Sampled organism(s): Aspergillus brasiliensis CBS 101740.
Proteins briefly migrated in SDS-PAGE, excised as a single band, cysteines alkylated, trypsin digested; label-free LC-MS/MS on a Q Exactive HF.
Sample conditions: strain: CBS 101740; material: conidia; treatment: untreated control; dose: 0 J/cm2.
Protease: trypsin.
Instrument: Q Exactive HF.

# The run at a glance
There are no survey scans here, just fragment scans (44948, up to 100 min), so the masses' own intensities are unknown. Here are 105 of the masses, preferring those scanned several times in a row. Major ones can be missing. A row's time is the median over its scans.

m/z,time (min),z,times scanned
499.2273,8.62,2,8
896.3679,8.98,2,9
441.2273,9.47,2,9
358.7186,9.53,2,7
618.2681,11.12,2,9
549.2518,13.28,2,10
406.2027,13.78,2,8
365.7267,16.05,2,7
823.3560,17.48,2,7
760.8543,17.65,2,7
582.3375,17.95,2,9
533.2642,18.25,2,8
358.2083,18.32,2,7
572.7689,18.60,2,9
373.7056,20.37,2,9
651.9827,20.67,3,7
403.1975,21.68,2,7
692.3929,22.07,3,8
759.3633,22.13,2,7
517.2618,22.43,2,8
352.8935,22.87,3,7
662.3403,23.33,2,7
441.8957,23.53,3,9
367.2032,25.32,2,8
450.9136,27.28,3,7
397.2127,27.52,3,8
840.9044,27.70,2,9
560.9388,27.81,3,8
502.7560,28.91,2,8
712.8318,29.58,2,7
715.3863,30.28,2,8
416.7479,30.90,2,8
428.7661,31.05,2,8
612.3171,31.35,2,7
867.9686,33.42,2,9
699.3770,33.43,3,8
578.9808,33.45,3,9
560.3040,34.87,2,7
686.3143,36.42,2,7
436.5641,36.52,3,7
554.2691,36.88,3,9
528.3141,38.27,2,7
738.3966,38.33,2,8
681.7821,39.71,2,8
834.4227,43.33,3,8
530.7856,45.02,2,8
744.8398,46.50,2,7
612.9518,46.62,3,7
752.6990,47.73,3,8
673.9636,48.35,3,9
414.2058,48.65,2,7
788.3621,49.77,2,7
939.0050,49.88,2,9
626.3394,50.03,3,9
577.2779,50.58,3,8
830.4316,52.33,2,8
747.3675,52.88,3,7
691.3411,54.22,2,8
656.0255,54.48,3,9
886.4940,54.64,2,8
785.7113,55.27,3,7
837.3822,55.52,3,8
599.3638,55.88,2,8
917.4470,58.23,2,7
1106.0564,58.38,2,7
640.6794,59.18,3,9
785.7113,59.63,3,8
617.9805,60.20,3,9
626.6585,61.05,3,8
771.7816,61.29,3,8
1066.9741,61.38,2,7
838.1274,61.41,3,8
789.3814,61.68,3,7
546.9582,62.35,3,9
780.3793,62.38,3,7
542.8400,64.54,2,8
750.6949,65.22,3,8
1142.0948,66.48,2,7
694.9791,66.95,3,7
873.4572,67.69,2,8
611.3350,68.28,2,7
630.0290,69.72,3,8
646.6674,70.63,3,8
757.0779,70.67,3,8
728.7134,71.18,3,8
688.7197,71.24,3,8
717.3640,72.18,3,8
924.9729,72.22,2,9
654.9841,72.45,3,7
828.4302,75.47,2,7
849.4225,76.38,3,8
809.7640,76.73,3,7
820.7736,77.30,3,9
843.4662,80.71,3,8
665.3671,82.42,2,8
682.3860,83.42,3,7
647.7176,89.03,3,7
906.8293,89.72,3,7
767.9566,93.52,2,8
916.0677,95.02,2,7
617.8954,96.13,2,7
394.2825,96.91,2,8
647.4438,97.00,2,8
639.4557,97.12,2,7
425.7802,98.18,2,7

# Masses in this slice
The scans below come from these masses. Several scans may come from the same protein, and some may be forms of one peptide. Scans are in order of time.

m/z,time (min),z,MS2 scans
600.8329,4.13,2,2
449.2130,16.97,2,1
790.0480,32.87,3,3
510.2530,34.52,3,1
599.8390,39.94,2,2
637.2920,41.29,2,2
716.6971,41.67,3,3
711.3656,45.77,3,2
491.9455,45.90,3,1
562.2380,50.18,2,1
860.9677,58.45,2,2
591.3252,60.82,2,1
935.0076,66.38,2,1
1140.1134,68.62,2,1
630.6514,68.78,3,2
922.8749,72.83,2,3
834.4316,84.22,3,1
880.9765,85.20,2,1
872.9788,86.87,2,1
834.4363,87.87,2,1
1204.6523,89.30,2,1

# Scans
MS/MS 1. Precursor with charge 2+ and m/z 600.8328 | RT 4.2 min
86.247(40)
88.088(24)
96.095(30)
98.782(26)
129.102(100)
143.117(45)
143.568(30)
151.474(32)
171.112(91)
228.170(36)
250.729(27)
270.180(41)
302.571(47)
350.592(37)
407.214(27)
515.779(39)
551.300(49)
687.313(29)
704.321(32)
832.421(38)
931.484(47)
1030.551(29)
Putative peptide: VAVVKENGQEK
Confidence in the match: 99%
Source protein: T6SS Phospholipase effector Tle1-like catalytic domain-containing protein (ASPBRDRAFT_167625, A0A1L9V2E8)
Assigned peaks:
86.247(40) = ?
88.088(24) = ?
96.095(30) = ?
98.782(26) = ?
129.102(100) = y1-H2O
143.117(45) = a2
143.568(30) = ?
151.474(32) = ?
171.112(91) = b2
228.170(36) = internal VK
250.729(27) = ?
270.180(41) = b3
302.571(47) = ?
350.592(37) = ?
407.214(27) = ?
515.779(39) = y9++
551.300(49) = y10++
687.313(29) = ?
704.321(32) = y6
832.421(38) = y7
931.484(47) = y8
1030.551(29) = y9

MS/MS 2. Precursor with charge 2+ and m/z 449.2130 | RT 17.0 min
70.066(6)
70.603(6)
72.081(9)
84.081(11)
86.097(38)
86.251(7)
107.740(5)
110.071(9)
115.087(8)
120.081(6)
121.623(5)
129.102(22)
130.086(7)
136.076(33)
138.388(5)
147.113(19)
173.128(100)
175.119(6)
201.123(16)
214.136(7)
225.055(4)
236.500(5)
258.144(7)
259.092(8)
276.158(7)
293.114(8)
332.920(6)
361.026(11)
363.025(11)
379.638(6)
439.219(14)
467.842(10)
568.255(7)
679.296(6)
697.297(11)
Putative peptide: SLEEYEK
Confidence in the match: 99%
Source protein: DM2 domain-containing protein (ASPBRDRAFT_155725, A0A1L9UG55)
Assigned peaks:
70.066(6) = ?
70.603(6) = ?
72.081(9) = ?
84.081(11) = imm(K-NH3)
86.097(38) = imm(L/I)
86.251(7) = ?
107.740(5) = ?
110.071(9) = ?
115.087(8) = ?
120.081(6) = ?
121.623(5) = ?
129.102(22) = y1-H2O
130.086(7) = y1-NH3
136.076(33) = imm(Y)
138.388(5) = ?
147.113(19) = y1
173.128(100) = a2
175.119(6) = ?
201.123(16) = b2
214.136(7) = ?
225.055(4) = ?
236.500(5) = ?
258.144(7) = y2-H2O
259.092(8) = internal EE
276.158(7) = y2
293.114(8) = internal EY
332.920(6) = ?
361.026(11) = ?
363.025(11) = ?
379.638(6) = ?
439.219(14) = y3
467.842(10) = ?
568.255(7) = y4
679.296(6) = y5-H2O
697.297(11) = y5

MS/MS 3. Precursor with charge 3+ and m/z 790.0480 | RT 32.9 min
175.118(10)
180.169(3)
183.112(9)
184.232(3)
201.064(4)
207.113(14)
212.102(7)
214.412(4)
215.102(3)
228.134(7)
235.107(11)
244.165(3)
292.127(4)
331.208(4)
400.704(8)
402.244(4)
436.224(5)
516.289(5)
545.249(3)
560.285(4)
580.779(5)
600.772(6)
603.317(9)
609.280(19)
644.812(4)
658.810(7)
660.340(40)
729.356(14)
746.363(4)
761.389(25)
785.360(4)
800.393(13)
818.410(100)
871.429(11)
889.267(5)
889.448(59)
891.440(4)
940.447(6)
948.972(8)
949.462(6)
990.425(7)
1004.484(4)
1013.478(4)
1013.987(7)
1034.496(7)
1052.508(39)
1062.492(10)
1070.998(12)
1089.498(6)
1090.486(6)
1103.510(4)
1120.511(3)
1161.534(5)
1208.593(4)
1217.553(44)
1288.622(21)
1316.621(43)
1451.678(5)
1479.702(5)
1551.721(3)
Putative peptide: GAVDETRPNYGGVYAGTGSNAGVR
Confidence in the match: 99%
Source protein: Pyruvate decarboxylase (ASPBRDRAFT_116396, A0A1L9UWP5)
Assigned peaks:
175.118(10) = y1
180.169(3) = ?
183.112(9) = ?
184.232(3) = ?
201.064(4) = ?
207.113(14) = internal YA-CO
212.102(7) = internal PN
214.412(4) = ?
215.102(3) = internal VD
228.134(7) = b3
235.107(11) = internal YA
244.165(3) = ?
292.127(4) = internal YAG
331.208(4) = y3
400.704(8) = y9-H2O++
402.244(4) = y4
436.224(5) = y10-H2O++
516.289(5) = y5
545.249(3) = ?
560.285(4) = ?
580.779(5) = ?
600.772(6) = b12-NH3++
603.317(9) = y6
609.280(19) = b12++
644.812(4) = ?
658.810(7) = b13++
660.340(40) = y7
729.356(14) = b7
746.363(4) = ?
761.389(25) = y8
785.360(4) = ?
800.393(13) = y9-H2O
818.410(100) = y9
871.429(11) = y10-H2O
889.267(5) = ?
889.448(59) = y10
891.440(4) = ?
940.447(6) = b9
948.972(8) = y19++
949.462(6) = ?
990.425(7) = ?
1004.484(4) = y20-H2O++
1013.478(4) = y20++
1013.987(7) = y20++ isotope
1034.496(7) = y11-H2O
1052.508(39) = y11
1062.492(10) = y21-NH3++
1070.998(12) = y21++
1089.498(6) = ?
1090.486(6) = ?
1103.510(4) = b10
1120.511(3) = ?
1161.534(5) = ?
1208.593(4) = y13
1217.553(44) = b12
1288.622(21) = a13
1316.621(43) = b13
1451.678(5) = ?
1479.702(5) = b14
1551.721(3) = ?

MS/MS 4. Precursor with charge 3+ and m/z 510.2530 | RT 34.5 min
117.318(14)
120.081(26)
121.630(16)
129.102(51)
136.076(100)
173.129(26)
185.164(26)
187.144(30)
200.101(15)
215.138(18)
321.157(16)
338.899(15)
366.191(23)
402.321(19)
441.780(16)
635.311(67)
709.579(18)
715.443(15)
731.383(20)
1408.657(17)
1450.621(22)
Putative peptide: VRYSEYPEINMK
Confidence in the match: 60%
Source protein: Pyruvate decarboxylase (ASPBRDRAFT_116396, A0A1L9UWP5), if the peptide is right
Assigned peaks:
117.318(14) = ?
120.081(26) = b2-NH3++
121.630(16) = ?
129.102(51) = y1-H2O
136.076(100) = imm(Y)
173.129(26) = ?
185.164(26) = ?
187.144(30) = ?
200.101(15) = ?
215.138(18) = ?
321.157(16) = ?
338.899(15) = ?
366.191(23) = y6++
402.321(19) = ?
441.780(16) = ?
635.311(67) = b5
709.579(18) = ?
715.443(15) = ?
731.383(20) = y6
1408.657(17) = ?
1450.621(22) = ?

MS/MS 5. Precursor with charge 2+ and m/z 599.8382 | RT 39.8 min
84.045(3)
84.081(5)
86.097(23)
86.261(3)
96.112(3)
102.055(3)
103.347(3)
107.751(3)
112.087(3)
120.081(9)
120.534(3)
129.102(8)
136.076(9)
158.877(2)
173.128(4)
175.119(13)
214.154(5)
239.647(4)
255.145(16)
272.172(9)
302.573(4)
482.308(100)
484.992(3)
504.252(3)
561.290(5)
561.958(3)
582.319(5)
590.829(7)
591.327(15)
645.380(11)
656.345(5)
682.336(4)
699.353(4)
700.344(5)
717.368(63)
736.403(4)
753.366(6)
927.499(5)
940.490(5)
Putative peptide: QLGFRDPLPR
Confidence in the match: 90%
Source protein: T6SS Phospholipase effector Tle1-like catalytic domain-containing protein (ASPBRDRAFT_167625, A0A1L9V2E8)
Assigned peaks:
84.045(3) = imm(Q-NH3)
84.081(5) = ?
86.097(23) = imm(L/I)
86.261(3) = ?
96.112(3) = ?
102.055(3) = ?
103.347(3) = ?
107.751(3) = ?
112.087(3) = imm(R-NH3)
120.081(9) = imm(F)
120.534(3) = ?
129.102(8) = ?
136.076(9) = ?
158.877(2) = ?
173.128(4) = ?
175.119(13) = y1
214.154(5) = a2
239.647(4) = ?
255.145(16) = y2-NH3
272.172(9) = y2
302.573(4) = ?
482.308(100) = y4
484.992(3) = ?
504.252(3) = ?
561.290(5) = ?
561.958(3) = ?
582.319(5) = ?
590.829(7) = precursor-H2O++
591.327(15) = precursor-NH3++
645.380(11) = ?
656.345(5) = ?
682.336(4) = ?
699.353(4) = b6-H2O
700.344(5) = b6-NH3
717.368(63) = b6
736.403(4) = y6-NH3
753.366(6) = ?
927.499(5) = b8
940.490(5) = y8-NH3

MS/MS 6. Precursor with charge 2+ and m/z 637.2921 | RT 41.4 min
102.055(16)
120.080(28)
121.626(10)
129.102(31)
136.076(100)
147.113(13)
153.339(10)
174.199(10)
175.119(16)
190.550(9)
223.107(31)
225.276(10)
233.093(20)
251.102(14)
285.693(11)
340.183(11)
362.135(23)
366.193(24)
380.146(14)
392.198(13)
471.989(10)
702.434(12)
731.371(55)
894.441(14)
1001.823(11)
Putative peptide: YSEYPEINMK
Confidence in the match: 99%
Source protein: Pyruvate decarboxylase (ASPBRDRAFT_116396, A0A1L9UWP5)
Assigned peaks:
102.055(16) = imm(E)
120.080(28) = ?
121.626(10) = ?
129.102(31) = y1-H2O
136.076(100) = imm(Y)
147.113(13) = y1
153.339(10) = ?
174.199(10) = ?
175.119(16) = ?
190.550(9) = ?
223.107(31) = a2
225.276(10) = ?
233.093(20) = b2-H2O
251.102(14) = b2
285.693(11) = ?
340.183(11) = ?
362.135(23) = b3-H2O
366.193(24) = y6++
380.146(14) = b3
392.198(13) = y3
471.989(10) = ?
702.434(12) = ?
731.371(55) = y6
894.441(14) = y7
1001.823(11) = ?

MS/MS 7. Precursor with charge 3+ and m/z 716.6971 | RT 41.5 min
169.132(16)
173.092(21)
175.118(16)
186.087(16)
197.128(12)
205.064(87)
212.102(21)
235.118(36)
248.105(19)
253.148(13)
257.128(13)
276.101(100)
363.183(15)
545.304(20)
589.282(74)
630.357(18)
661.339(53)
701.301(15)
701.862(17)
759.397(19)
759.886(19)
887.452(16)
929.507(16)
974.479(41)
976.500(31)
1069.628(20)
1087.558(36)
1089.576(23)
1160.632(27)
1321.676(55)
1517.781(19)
Putative peptide: M[+15.9949]GAVNAAPVPHLSNALPESEK
Confidence in the match: 90%
Source protein: Pyruvate decarboxylase (ASPBRDRAFT_116396, A0A1L9UWP5)
Assigned peaks:
169.132(16) = internal PV-CO
173.092(21) = y3-H2O++
175.118(16) = ?
186.087(16) = internal NA
197.128(12) = internal PV
205.064(87) = b2
212.102(21) = b3-CH4SO
235.118(36) = internal PH
248.105(19) = a3
253.148(13) = ?
257.128(13) = ?
276.101(100) = b3
363.183(15) = y3
545.304(20) = ?
589.282(74) = y5
630.357(18) = ?
661.339(53) = y12++
701.301(15) = ?
701.862(17) = y13-H2O++
759.397(19) = y14++
759.886(19) = ?
887.452(16) = y8
929.507(16) = ?
974.479(41) = y9
976.500(31) = ?
1069.628(20) = ?
1087.558(36) = y10
1089.576(23) = ?
1160.632(27) = ?
1321.676(55) = y12
1517.781(19) = y14

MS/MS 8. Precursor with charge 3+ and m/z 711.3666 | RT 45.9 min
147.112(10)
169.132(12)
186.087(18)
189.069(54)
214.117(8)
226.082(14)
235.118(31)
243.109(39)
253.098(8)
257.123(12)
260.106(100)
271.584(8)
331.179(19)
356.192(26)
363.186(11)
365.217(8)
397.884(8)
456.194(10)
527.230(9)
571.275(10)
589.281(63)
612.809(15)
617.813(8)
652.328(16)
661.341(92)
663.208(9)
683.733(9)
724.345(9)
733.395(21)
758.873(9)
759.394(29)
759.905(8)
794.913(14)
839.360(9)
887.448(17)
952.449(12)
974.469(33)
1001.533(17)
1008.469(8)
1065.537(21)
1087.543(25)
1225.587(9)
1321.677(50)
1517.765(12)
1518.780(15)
Compared with scan 7, this peptide measures about 15.99 Da lighter. Shared peaks include scan 7's y5, y8, y9, y10, y12, y12++, y14 and y14++. Moved by the same mass: that scan's b2 to 189.069, b3 to 260.106.
Putative peptide: MGAVNAAPVPHLSNALPESEK
Confidence in the match: 99%
Source protein: Pyruvate decarboxylase (ASPBRDRAFT_116396, A0A1L9UWP5)
Assigned peaks:
147.112(10) = y1
169.132(12) = ?
186.087(18) = internal NA
189.069(54) = b2
214.117(8) = internal VN
226.082(14) = ?
235.118(31) = internal PH
243.109(39) = ?
253.098(8) = ?
257.123(12) = internal NAA
260.106(100) = b3
271.584(8) = ?
331.179(19) = ?
356.192(26) = internal AVNA
363.186(11) = y3
365.217(8) = internal APVP
397.884(8) = ?
456.194(10) = b5-NH3
527.230(9) = b6-NH3
571.275(10) = y5-H2O
589.281(63) = y5
612.809(15) = y11++
617.813(8) = ?
652.328(16) = y12-H2O++
661.341(92) = y12++
663.208(9) = ?
683.733(9) = ?
724.345(9) = ?
733.395(21) = ?
758.873(9) = ?
759.394(29) = y14++
759.905(8) = ?
794.913(14) = y15++
839.360(9) = ?
887.448(17) = y8
952.449(12) = ?
974.469(33) = y9
1001.533(17) = ?
1008.469(8) = ?
1065.537(21) = ?
1087.543(25) = y10
1225.587(9) = ?
1321.677(50) = y12
1517.765(12) = y14
1518.780(15) = y14 isotope

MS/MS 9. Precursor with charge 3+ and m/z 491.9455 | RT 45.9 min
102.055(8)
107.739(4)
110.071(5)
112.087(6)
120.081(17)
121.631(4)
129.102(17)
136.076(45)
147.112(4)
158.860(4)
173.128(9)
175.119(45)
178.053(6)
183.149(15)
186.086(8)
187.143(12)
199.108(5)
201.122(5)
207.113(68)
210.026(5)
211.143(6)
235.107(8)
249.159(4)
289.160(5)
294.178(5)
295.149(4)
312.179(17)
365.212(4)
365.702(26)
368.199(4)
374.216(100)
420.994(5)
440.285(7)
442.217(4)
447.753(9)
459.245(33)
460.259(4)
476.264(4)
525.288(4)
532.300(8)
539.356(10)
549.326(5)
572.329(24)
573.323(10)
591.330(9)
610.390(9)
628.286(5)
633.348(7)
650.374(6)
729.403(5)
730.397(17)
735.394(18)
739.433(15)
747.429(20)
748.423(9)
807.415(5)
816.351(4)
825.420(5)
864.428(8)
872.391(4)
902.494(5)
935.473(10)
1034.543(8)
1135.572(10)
Putative peptide: KPITVAEYLFHR
Confidence in the match: 99%
Source protein: Pyruvate decarboxylase (ASPBRDRAFT_116396, A0A1L9UWP5)
Assigned peaks:
102.055(8) = imm(E)
107.739(4) = ?
110.071(5) = imm(H)
112.087(6) = imm(R-NH3)
120.081(17) = imm(F)
121.631(4) = ?
129.102(17) = ?
136.076(45) = imm(Y)
147.112(4) = ?
158.860(4) = ?
173.128(9) = ?
175.119(45) = y1
178.053(6) = ?
183.149(15) = ?
186.086(8) = ?
187.143(12) = ?
199.108(5) = ?
201.122(5) = ?
207.113(68) = ?
210.026(5) = ?
211.143(6) = ?
235.107(8) = ?
249.159(4) = ?
289.160(5) = ?
294.178(5) = ?
295.149(4) = y2-NH3
312.179(17) = y2
365.212(4) = ?
365.702(26) = ?
368.199(4) = y5++
374.216(100) = ?
420.994(5) = ?
440.285(7) = b4
442.217(4) = y3-NH3
447.753(9) = ?
459.245(33) = y3
460.259(4) = ?
476.264(4) = ?
525.288(4) = ?
532.300(8) = ?
539.356(10) = b5
549.326(5) = ?
572.329(24) = y4
573.323(10) = ?
591.330(9) = ?
610.390(9) = b6
628.286(5) = ?
633.348(7) = ?
650.374(6) = ?
729.403(5) = ?
730.397(17) = ?
735.394(18) = y5
739.433(15) = b7
747.429(20) = ?
748.423(9) = ?
807.415(5) = ?
816.351(4) = ?
825.420(5) = ?
864.428(8) = y6
872.391(4) = ?
902.494(5) = b8
935.473(10) = y7
1034.543(8) = y8
1135.572(10) = ?

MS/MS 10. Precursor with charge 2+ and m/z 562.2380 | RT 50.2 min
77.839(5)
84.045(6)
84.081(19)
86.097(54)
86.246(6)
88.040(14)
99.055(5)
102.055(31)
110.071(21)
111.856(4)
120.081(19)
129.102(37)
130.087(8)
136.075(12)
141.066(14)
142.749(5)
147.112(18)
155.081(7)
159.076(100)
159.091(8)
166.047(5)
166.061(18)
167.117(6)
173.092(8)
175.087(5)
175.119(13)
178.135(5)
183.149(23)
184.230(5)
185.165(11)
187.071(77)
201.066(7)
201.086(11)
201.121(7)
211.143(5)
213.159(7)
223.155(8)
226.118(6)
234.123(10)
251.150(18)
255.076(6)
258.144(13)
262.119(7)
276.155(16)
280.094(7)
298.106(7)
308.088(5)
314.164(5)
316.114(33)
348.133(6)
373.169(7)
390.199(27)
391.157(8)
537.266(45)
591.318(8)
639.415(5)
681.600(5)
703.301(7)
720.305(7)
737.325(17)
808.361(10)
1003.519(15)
Putative peptide: none found

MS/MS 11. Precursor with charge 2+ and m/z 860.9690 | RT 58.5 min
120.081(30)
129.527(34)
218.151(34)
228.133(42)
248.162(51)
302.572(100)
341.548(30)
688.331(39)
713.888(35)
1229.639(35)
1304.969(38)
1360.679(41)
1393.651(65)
Putative peptide: SRPVYISLPTDMITK
Confidence in the match: 60%
Source protein: Pyruvate decarboxylase (ASPBRDRAFT_116396, A0A1L9UWP5), if the peptide is right
Assigned peaks:
120.081(30) = ?
129.527(34) = ?
218.151(34) = ?
228.133(42) = ?
248.162(51) = y2
302.572(100) = ?
341.548(30) = ?
688.331(39) = ?
713.888(35) = ?
1229.639(35) = b11
1304.969(38) = ?
1360.679(41) = b12
1393.651(65) = ?

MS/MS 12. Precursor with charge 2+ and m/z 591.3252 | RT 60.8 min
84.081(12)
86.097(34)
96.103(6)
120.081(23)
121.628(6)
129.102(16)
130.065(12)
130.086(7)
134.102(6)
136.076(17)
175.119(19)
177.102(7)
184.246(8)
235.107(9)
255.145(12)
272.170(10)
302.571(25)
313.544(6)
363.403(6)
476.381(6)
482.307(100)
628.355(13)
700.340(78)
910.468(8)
Relative to scan 5, the neutral mass is about 17.03 Da lighter. Recurring here: scan 5's y1, y2 and y4. Shifted by that mass: that scan's b6 to 700.340, b8 to 910.468.
Putative peptide: [-17.0265]-QLGFRDPLPR
Confidence in the match: 90%
Source protein: T6SS Phospholipase effector Tle1-like catalytic domain-containing protein (ASPBRDRAFT_167625, A0A1L9V2E8)
Assigned peaks:
84.081(12) = ?
86.097(34) = imm(L/I)
96.103(6) = ?
120.081(23) = imm(F)
121.628(6) = ?
129.102(16) = ?
130.065(12) = ?
130.086(7) = ?
134.102(6) = ?
136.076(17) = ?
175.119(19) = y1
177.102(7) = ?
184.246(8) = ?
235.107(9) = ?
255.145(12) = y2-NH3
272.170(10) = y2
302.571(25) = ?
313.544(6) = ?
363.403(6) = ?
476.381(6) = ?
482.307(100) = y4
628.355(13) = ?
700.340(78) = b6
910.468(8) = b8

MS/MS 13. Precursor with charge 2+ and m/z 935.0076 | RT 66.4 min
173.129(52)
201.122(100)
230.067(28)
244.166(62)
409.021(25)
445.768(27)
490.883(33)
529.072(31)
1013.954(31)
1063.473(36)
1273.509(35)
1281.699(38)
Putative peptide: TVITGDPNLSLEEVGVPK as its M+1 isotope
Confidence in the match: 60%
Source protein: DNA-directed RNA polymerase subunit (ASPBRDRAFT_39443, A0A1L9URG2), if the peptide is right
Assigned peaks:
173.129(52) = a2
201.122(100) = b2
230.067(28) = ?
244.166(62) = y2
409.021(25) = ?
445.768(27) = ?
490.883(33) = ?
529.072(31) = ?
1013.954(31) = ?
1063.473(36) = ?
1273.509(35) = ?
1281.699(38) = y12

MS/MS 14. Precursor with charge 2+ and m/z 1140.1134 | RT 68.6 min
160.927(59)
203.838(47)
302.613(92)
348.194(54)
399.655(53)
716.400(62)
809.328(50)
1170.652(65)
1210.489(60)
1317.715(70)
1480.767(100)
Putative peptide: GVGTGLADKYFGGVAGIGISANVR
Confidence in the match: 60%
Source protein: T6SS Phospholipase effector Tle1-like catalytic domain-containing protein (ASPBRDRAFT_167625, A0A1L9V2E8), if the peptide is right
Assigned peaks:
160.927(59) = ?
203.838(47) = ?
302.613(92) = ?
348.194(54) = ?
399.655(53) = ?
716.400(62) = y7
809.328(50) = ?
1170.652(65) = y13
1210.489(60) = ?
1317.715(70) = y14
1480.767(100) = y15

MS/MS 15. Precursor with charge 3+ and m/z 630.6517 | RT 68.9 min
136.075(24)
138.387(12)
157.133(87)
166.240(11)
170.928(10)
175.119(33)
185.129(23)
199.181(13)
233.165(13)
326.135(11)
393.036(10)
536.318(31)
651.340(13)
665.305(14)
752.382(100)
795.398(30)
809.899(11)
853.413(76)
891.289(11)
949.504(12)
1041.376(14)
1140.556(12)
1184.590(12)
Putative peptide: ALSDYRFELGSDTFIR
Confidence in the match: 99%
Source protein: DM2 domain-containing protein (ASPBRDRAFT_155725, A0A1L9UG55)
Assigned peaks:
136.075(24) = imm(Y)
138.387(12) = ?
157.133(87) = a2
166.240(11) = ?
170.928(10) = ?
175.119(33) = y1
185.129(23) = b2
199.181(13) = ?
233.165(13) = ?
326.135(11) = ?
393.036(10) = ?
536.318(31) = y4
651.340(13) = y5
665.305(14) = ?
752.382(100) = y12++
795.398(30) = y7
809.899(11) = y13++
853.413(76) = b7
891.289(11) = ?
949.504(12) = ?
1041.376(14) = ?
1140.556(12) = ?
1184.590(12) = y10

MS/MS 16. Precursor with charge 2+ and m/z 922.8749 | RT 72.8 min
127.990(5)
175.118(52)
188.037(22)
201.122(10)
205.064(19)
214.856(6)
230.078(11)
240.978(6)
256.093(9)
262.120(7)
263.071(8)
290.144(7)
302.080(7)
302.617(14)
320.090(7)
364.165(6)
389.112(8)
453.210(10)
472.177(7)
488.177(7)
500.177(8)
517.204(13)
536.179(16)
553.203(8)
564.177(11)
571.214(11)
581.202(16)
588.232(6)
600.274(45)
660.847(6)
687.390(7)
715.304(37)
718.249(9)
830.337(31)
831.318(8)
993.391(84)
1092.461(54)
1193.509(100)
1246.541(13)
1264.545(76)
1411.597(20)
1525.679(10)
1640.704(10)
Putative peptide: GM[+15.9949]DNFATVYDDFYDR
Confidence in the match: 99%
Source protein: T6SS Phospholipase effector Tle1-like catalytic domain-containing protein (ASPBRDRAFT_167625, A0A1L9V2E8)
Assigned peaks:
127.990(5) = ?
175.118(52) = y1
188.037(22) = ?
201.122(10) = internal TV
205.064(19) = b2
214.856(6) = ?
230.078(11) = internal DN
240.978(6) = ?
256.093(9) = b3-CH4SO
262.120(7) = internal NF
263.071(8) = internal M[+15.9949]D
290.144(7) = y2
302.080(7) = b3-H2O
302.617(14) = ?
320.090(7) = b3
364.165(6) = ?
389.112(8) = ?
453.210(10) = y3
472.177(7) = ?
488.177(7) = ?
500.177(8) = ?
517.204(13) = b5-CH4SO
536.179(16) = ?
553.203(8) = a5
564.177(11) = b5-NH3
571.214(11) = ?
581.202(16) = b5
588.232(6) = ?
600.274(45) = y4
660.847(6) = ?
687.390(7) = ?
715.304(37) = y5
718.249(9) = ?
830.337(31) = y6
831.318(8) = ?
993.391(84) = y7
1092.461(54) = y8
1193.509(100) = y9
1246.541(13) = y10-H2O
1264.545(76) = y10
1411.597(20) = y11
1525.679(10) = y12
1640.704(10) = y13

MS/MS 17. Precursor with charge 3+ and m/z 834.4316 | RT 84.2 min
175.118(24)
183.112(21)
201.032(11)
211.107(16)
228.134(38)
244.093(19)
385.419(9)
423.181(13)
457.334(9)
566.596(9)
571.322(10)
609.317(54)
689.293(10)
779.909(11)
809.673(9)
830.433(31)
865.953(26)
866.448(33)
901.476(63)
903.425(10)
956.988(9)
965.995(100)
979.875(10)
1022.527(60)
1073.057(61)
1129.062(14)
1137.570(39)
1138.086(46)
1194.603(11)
Putative peptide: LNETLEAATLIDNAIREC[+57.0215]WIR
Confidence in the match: 99%
Source protein: Pyruvate decarboxylase (ASPBRDRAFT_116396, A0A1L9UWP5)
Assigned peaks:
175.118(24) = y1
183.112(21) = ?
201.032(11) = ?
211.107(16) = b2-NH3
228.134(38) = b2
244.093(19) = internal NE
385.419(9) = ?
423.181(13) = ?
457.334(9) = ?
566.596(9) = ?
571.322(10) = ?
609.317(54) = y9++
689.293(10) = ?
779.909(11) = y12++
809.673(9) = ?
830.433(31) = y13++
865.953(26) = y14++
866.448(33) = y14++ isotope
901.476(63) = y15++
903.425(10) = ?
956.988(9) = y16-H2O++
965.995(100) = y16++
979.875(10) = ?
1022.527(60) = y17++
1073.057(61) = y18++
1129.062(14) = y19-NH3++
1137.570(39) = y19++
1138.086(46) = ?
1194.603(11) = y20++

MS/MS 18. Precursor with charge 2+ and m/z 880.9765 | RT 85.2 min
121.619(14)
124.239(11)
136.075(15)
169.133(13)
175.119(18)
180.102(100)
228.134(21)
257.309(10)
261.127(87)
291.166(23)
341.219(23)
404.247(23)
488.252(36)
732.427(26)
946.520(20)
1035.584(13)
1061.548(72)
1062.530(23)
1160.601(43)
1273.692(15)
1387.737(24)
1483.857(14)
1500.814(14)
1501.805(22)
Putative peptide: IM[+15.9949]LNLVDDVTNLLGSK
Confidence in the match: 99%
Source protein: DM2 domain-containing protein (ASPBRDRAFT_155725, A0A1L9UG55)
Assigned peaks:
121.619(14) = ?
124.239(11) = ?
136.075(15) = ?
169.133(13) = ?
175.119(18) = ?
180.102(100) = ?
228.134(21) = internal LN
257.309(10) = ?
261.127(87) = b2
291.166(23) = y3
341.219(23) = internal LNL
404.247(23) = y4
488.252(36) = b4
732.427(26) = y7
946.520(20) = y9
1035.584(13) = ?
1061.548(72) = y10
1062.530(23) = ?
1160.601(43) = y11
1273.692(15) = y12
1387.737(24) = y13
1483.857(14) = ?
1500.814(14) = y14
1501.805(22) = y14 isotope

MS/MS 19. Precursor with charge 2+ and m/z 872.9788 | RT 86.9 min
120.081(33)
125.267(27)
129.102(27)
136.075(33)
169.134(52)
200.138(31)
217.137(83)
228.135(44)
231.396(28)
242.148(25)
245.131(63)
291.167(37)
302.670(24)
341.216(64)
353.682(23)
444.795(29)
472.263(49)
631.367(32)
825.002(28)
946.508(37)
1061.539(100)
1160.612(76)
Against scan 18, this peptide measures about 16.00 Da lighter. The peaks in common include that scan's y3, y9, y10 and y11. Shifted by that mass: that scan's b2 to 245.131, b4 to 472.263.
Putative peptide: IMLNLVDDVTNLLGSK
Confidence in the match: 90%
Source protein: DM2 domain-containing protein (ASPBRDRAFT_155725, A0A1L9UG55)
Assigned peaks:
120.081(33) = ?
125.267(27) = ?
129.102(27) = y1-H2O
136.075(33) = ?
169.134(52) = ?
200.138(31) = internal LN-CO
217.137(83) = a2
228.135(44) = internal LN
231.396(28) = ?
242.148(25) = ?
245.131(63) = b2
291.167(37) = y3
302.670(24) = ?
341.216(64) = internal LNL
353.682(23) = ?
444.795(29) = ?
472.263(49) = b4
631.367(32) = y6
825.002(28) = ?
946.508(37) = y9
1061.539(100) = y10
1160.612(76) = y11

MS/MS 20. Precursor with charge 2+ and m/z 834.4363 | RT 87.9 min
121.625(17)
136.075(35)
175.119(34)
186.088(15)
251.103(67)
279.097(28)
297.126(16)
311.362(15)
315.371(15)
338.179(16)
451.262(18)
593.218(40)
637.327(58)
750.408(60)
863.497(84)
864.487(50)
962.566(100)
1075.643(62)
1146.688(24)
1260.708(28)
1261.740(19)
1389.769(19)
Putative peptide: DYENALVLLGELYR
Confidence in the match: 99%
Source protein: DM2 domain-containing protein (ASPBRDRAFT_155725, A0A1L9UG55)
Assigned peaks:
121.625(17) = ?
136.075(35) = imm(Y)
175.119(34) = y1
186.088(15) = internal NA
251.103(67) = a2
279.097(28) = b2
297.126(16) = ?
311.362(15) = ?
315.371(15) = ?
338.179(16) = y2
451.262(18) = y3
593.218(40) = b5
637.327(58) = y5
750.408(60) = y6
863.497(84) = y7
864.487(50) = ?
962.566(100) = y8
1075.643(62) = y9
1146.688(24) = y10
1260.708(28) = y11
1261.740(19) = ?
1389.769(19) = y12

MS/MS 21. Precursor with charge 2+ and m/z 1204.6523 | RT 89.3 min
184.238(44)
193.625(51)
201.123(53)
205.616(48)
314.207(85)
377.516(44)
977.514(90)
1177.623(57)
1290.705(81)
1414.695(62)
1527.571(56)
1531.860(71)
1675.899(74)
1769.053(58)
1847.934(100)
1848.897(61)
Putative peptide: TVLFVGDGSLQLTVQELSTMIR as its M+1 isotope
Confidence in the match: 90%
Source protein: Pyruvate decarboxylase (ASPBRDRAFT_116396, A0A1L9UWP5)
Assigned peaks:
184.238(44) = ?
193.625(51) = ?
201.123(53) = b2
205.616(48) = ?
314.207(85) = b3
377.516(44) = ?
977.514(90) = y8
1177.623(57) = y10
1290.705(81) = y11
1414.695(62) = ?
1527.571(56) = ?
1531.860(71) = y13
1675.899(74) = y15
1769.053(58) = ?
1847.934(100) = y17
1848.897(61) = ?

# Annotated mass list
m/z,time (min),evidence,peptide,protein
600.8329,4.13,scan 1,VAVVKENGQEK,T6SS Phospholipase effector Tle1-like catalytic domain-containing protein (A0A1L9V2E8)
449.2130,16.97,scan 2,SLEEYEK,DM2 domain-containing protein (A0A1L9UG55)
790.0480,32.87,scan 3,GAVDETRPNYGGVYAGTGSNAGVR,Pyruvate decarboxylase (A0A1L9UWP5)
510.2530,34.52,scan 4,VRYSEYPEINMK (uncertain),"Pyruvate decarboxylase (A0A1L9UWP5), if the peptide is right"
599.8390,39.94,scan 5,QLGFRDPLPR,T6SS Phospholipase effector Tle1-like catalytic domain-containing protein (A0A1L9V2E8)
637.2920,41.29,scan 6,YSEYPEINMK,Pyruvate decarboxylase (A0A1L9UWP5)
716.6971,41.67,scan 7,M[+15.9949]GAVNAAPVPHLSNALPESEK,Pyruvate decarboxylase (A0A1L9UWP5)
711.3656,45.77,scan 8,MGAVNAAPVPHLSNALPESEK,Pyruvate decarboxylase (A0A1L9UWP5)
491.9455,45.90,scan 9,KPITVAEYLFHR,Pyruvate decarboxylase (A0A1L9UWP5)
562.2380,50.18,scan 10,unknown,-
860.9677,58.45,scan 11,SRPVYISLPTDMITK (uncertain),"Pyruvate decarboxylase (A0A1L9UWP5), if the peptide is right"
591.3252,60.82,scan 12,[-17.0265]-QLGFRDPLPR,T6SS Phospholipase effector Tle1-like catalytic domain-containing protein (A0A1L9V2E8)
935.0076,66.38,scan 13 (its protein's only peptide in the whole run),TVITGDPNLSLEEVGVPK as its M+1 isotope (uncertain),"DNA-directed RNA polymerase subunit (A0A1L9URG2), if the peptide is right (rests on one peptide)"
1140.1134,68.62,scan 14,GVGTGLADKYFGGVAGIGISANVR (uncertain),"T6SS Phospholipase effector Tle1-like catalytic domain-containing protein (A0A1L9V2E8), if the peptide is right"
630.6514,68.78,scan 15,ALSDYRFELGSDTFIR,DM2 domain-containing protein (A0A1L9UG55)
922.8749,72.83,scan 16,GM[+15.9949]DNFATVYDDFYDR,T6SS Phospholipase effector Tle1-like catalytic domain-containing protein (A0A1L9V2E8)
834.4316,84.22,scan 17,LNETLEAATLIDNAIREC[+57.0215]WIR,Pyruvate decarboxylase (A0A1L9UWP5)
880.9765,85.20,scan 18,IM[+15.9949]LNLVDDVTNLLGSK,DM2 domain-containing protein (A0A1L9UG55)
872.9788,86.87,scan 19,IMLNLVDDVTNLLGSK,DM2 domain-containing protein (A0A1L9UG55)
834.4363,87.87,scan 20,DYENALVLLGELYR,DM2 domain-containing protein (A0A1L9UG55)
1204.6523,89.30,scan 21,TVLFVGDGSLQLTVQELSTMIR as its M+1 isotope,Pyruvate decarboxylase (A0A1L9UWP5)

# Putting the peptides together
- Scans 1, 5, 12 and 16: 3 peptides of T6SS Phospholipase effector Tle1-like catalytic domain-containing protein (ASPBRDRAFT_167625, A0A1L9V2E8). These scans cover residues 38-48, 127-141 and 153-162 of its 412 residues. Scan 14 may belong here too.
- Scans 2, 15, 18, 19 and 20: 4 peptides of DM2 domain-containing protein (ASPBRDRAFT_155725, A0A1L9UG55). These scans cover residues 46-59, 260-275 and 299-321 of its 986 residues.
- Scans 3, 6, 7, 8, 9, 17 and 21: 6 peptides of Pyruvate decarboxylase (ASPBRDRAFT_116396, A0A1L9UWP5). These scans cover residues 12-23, 148-168, 259-282, 327-336, 346-366 and 445-466 of its 569 residues. Scans 4 and 11 may belong here too.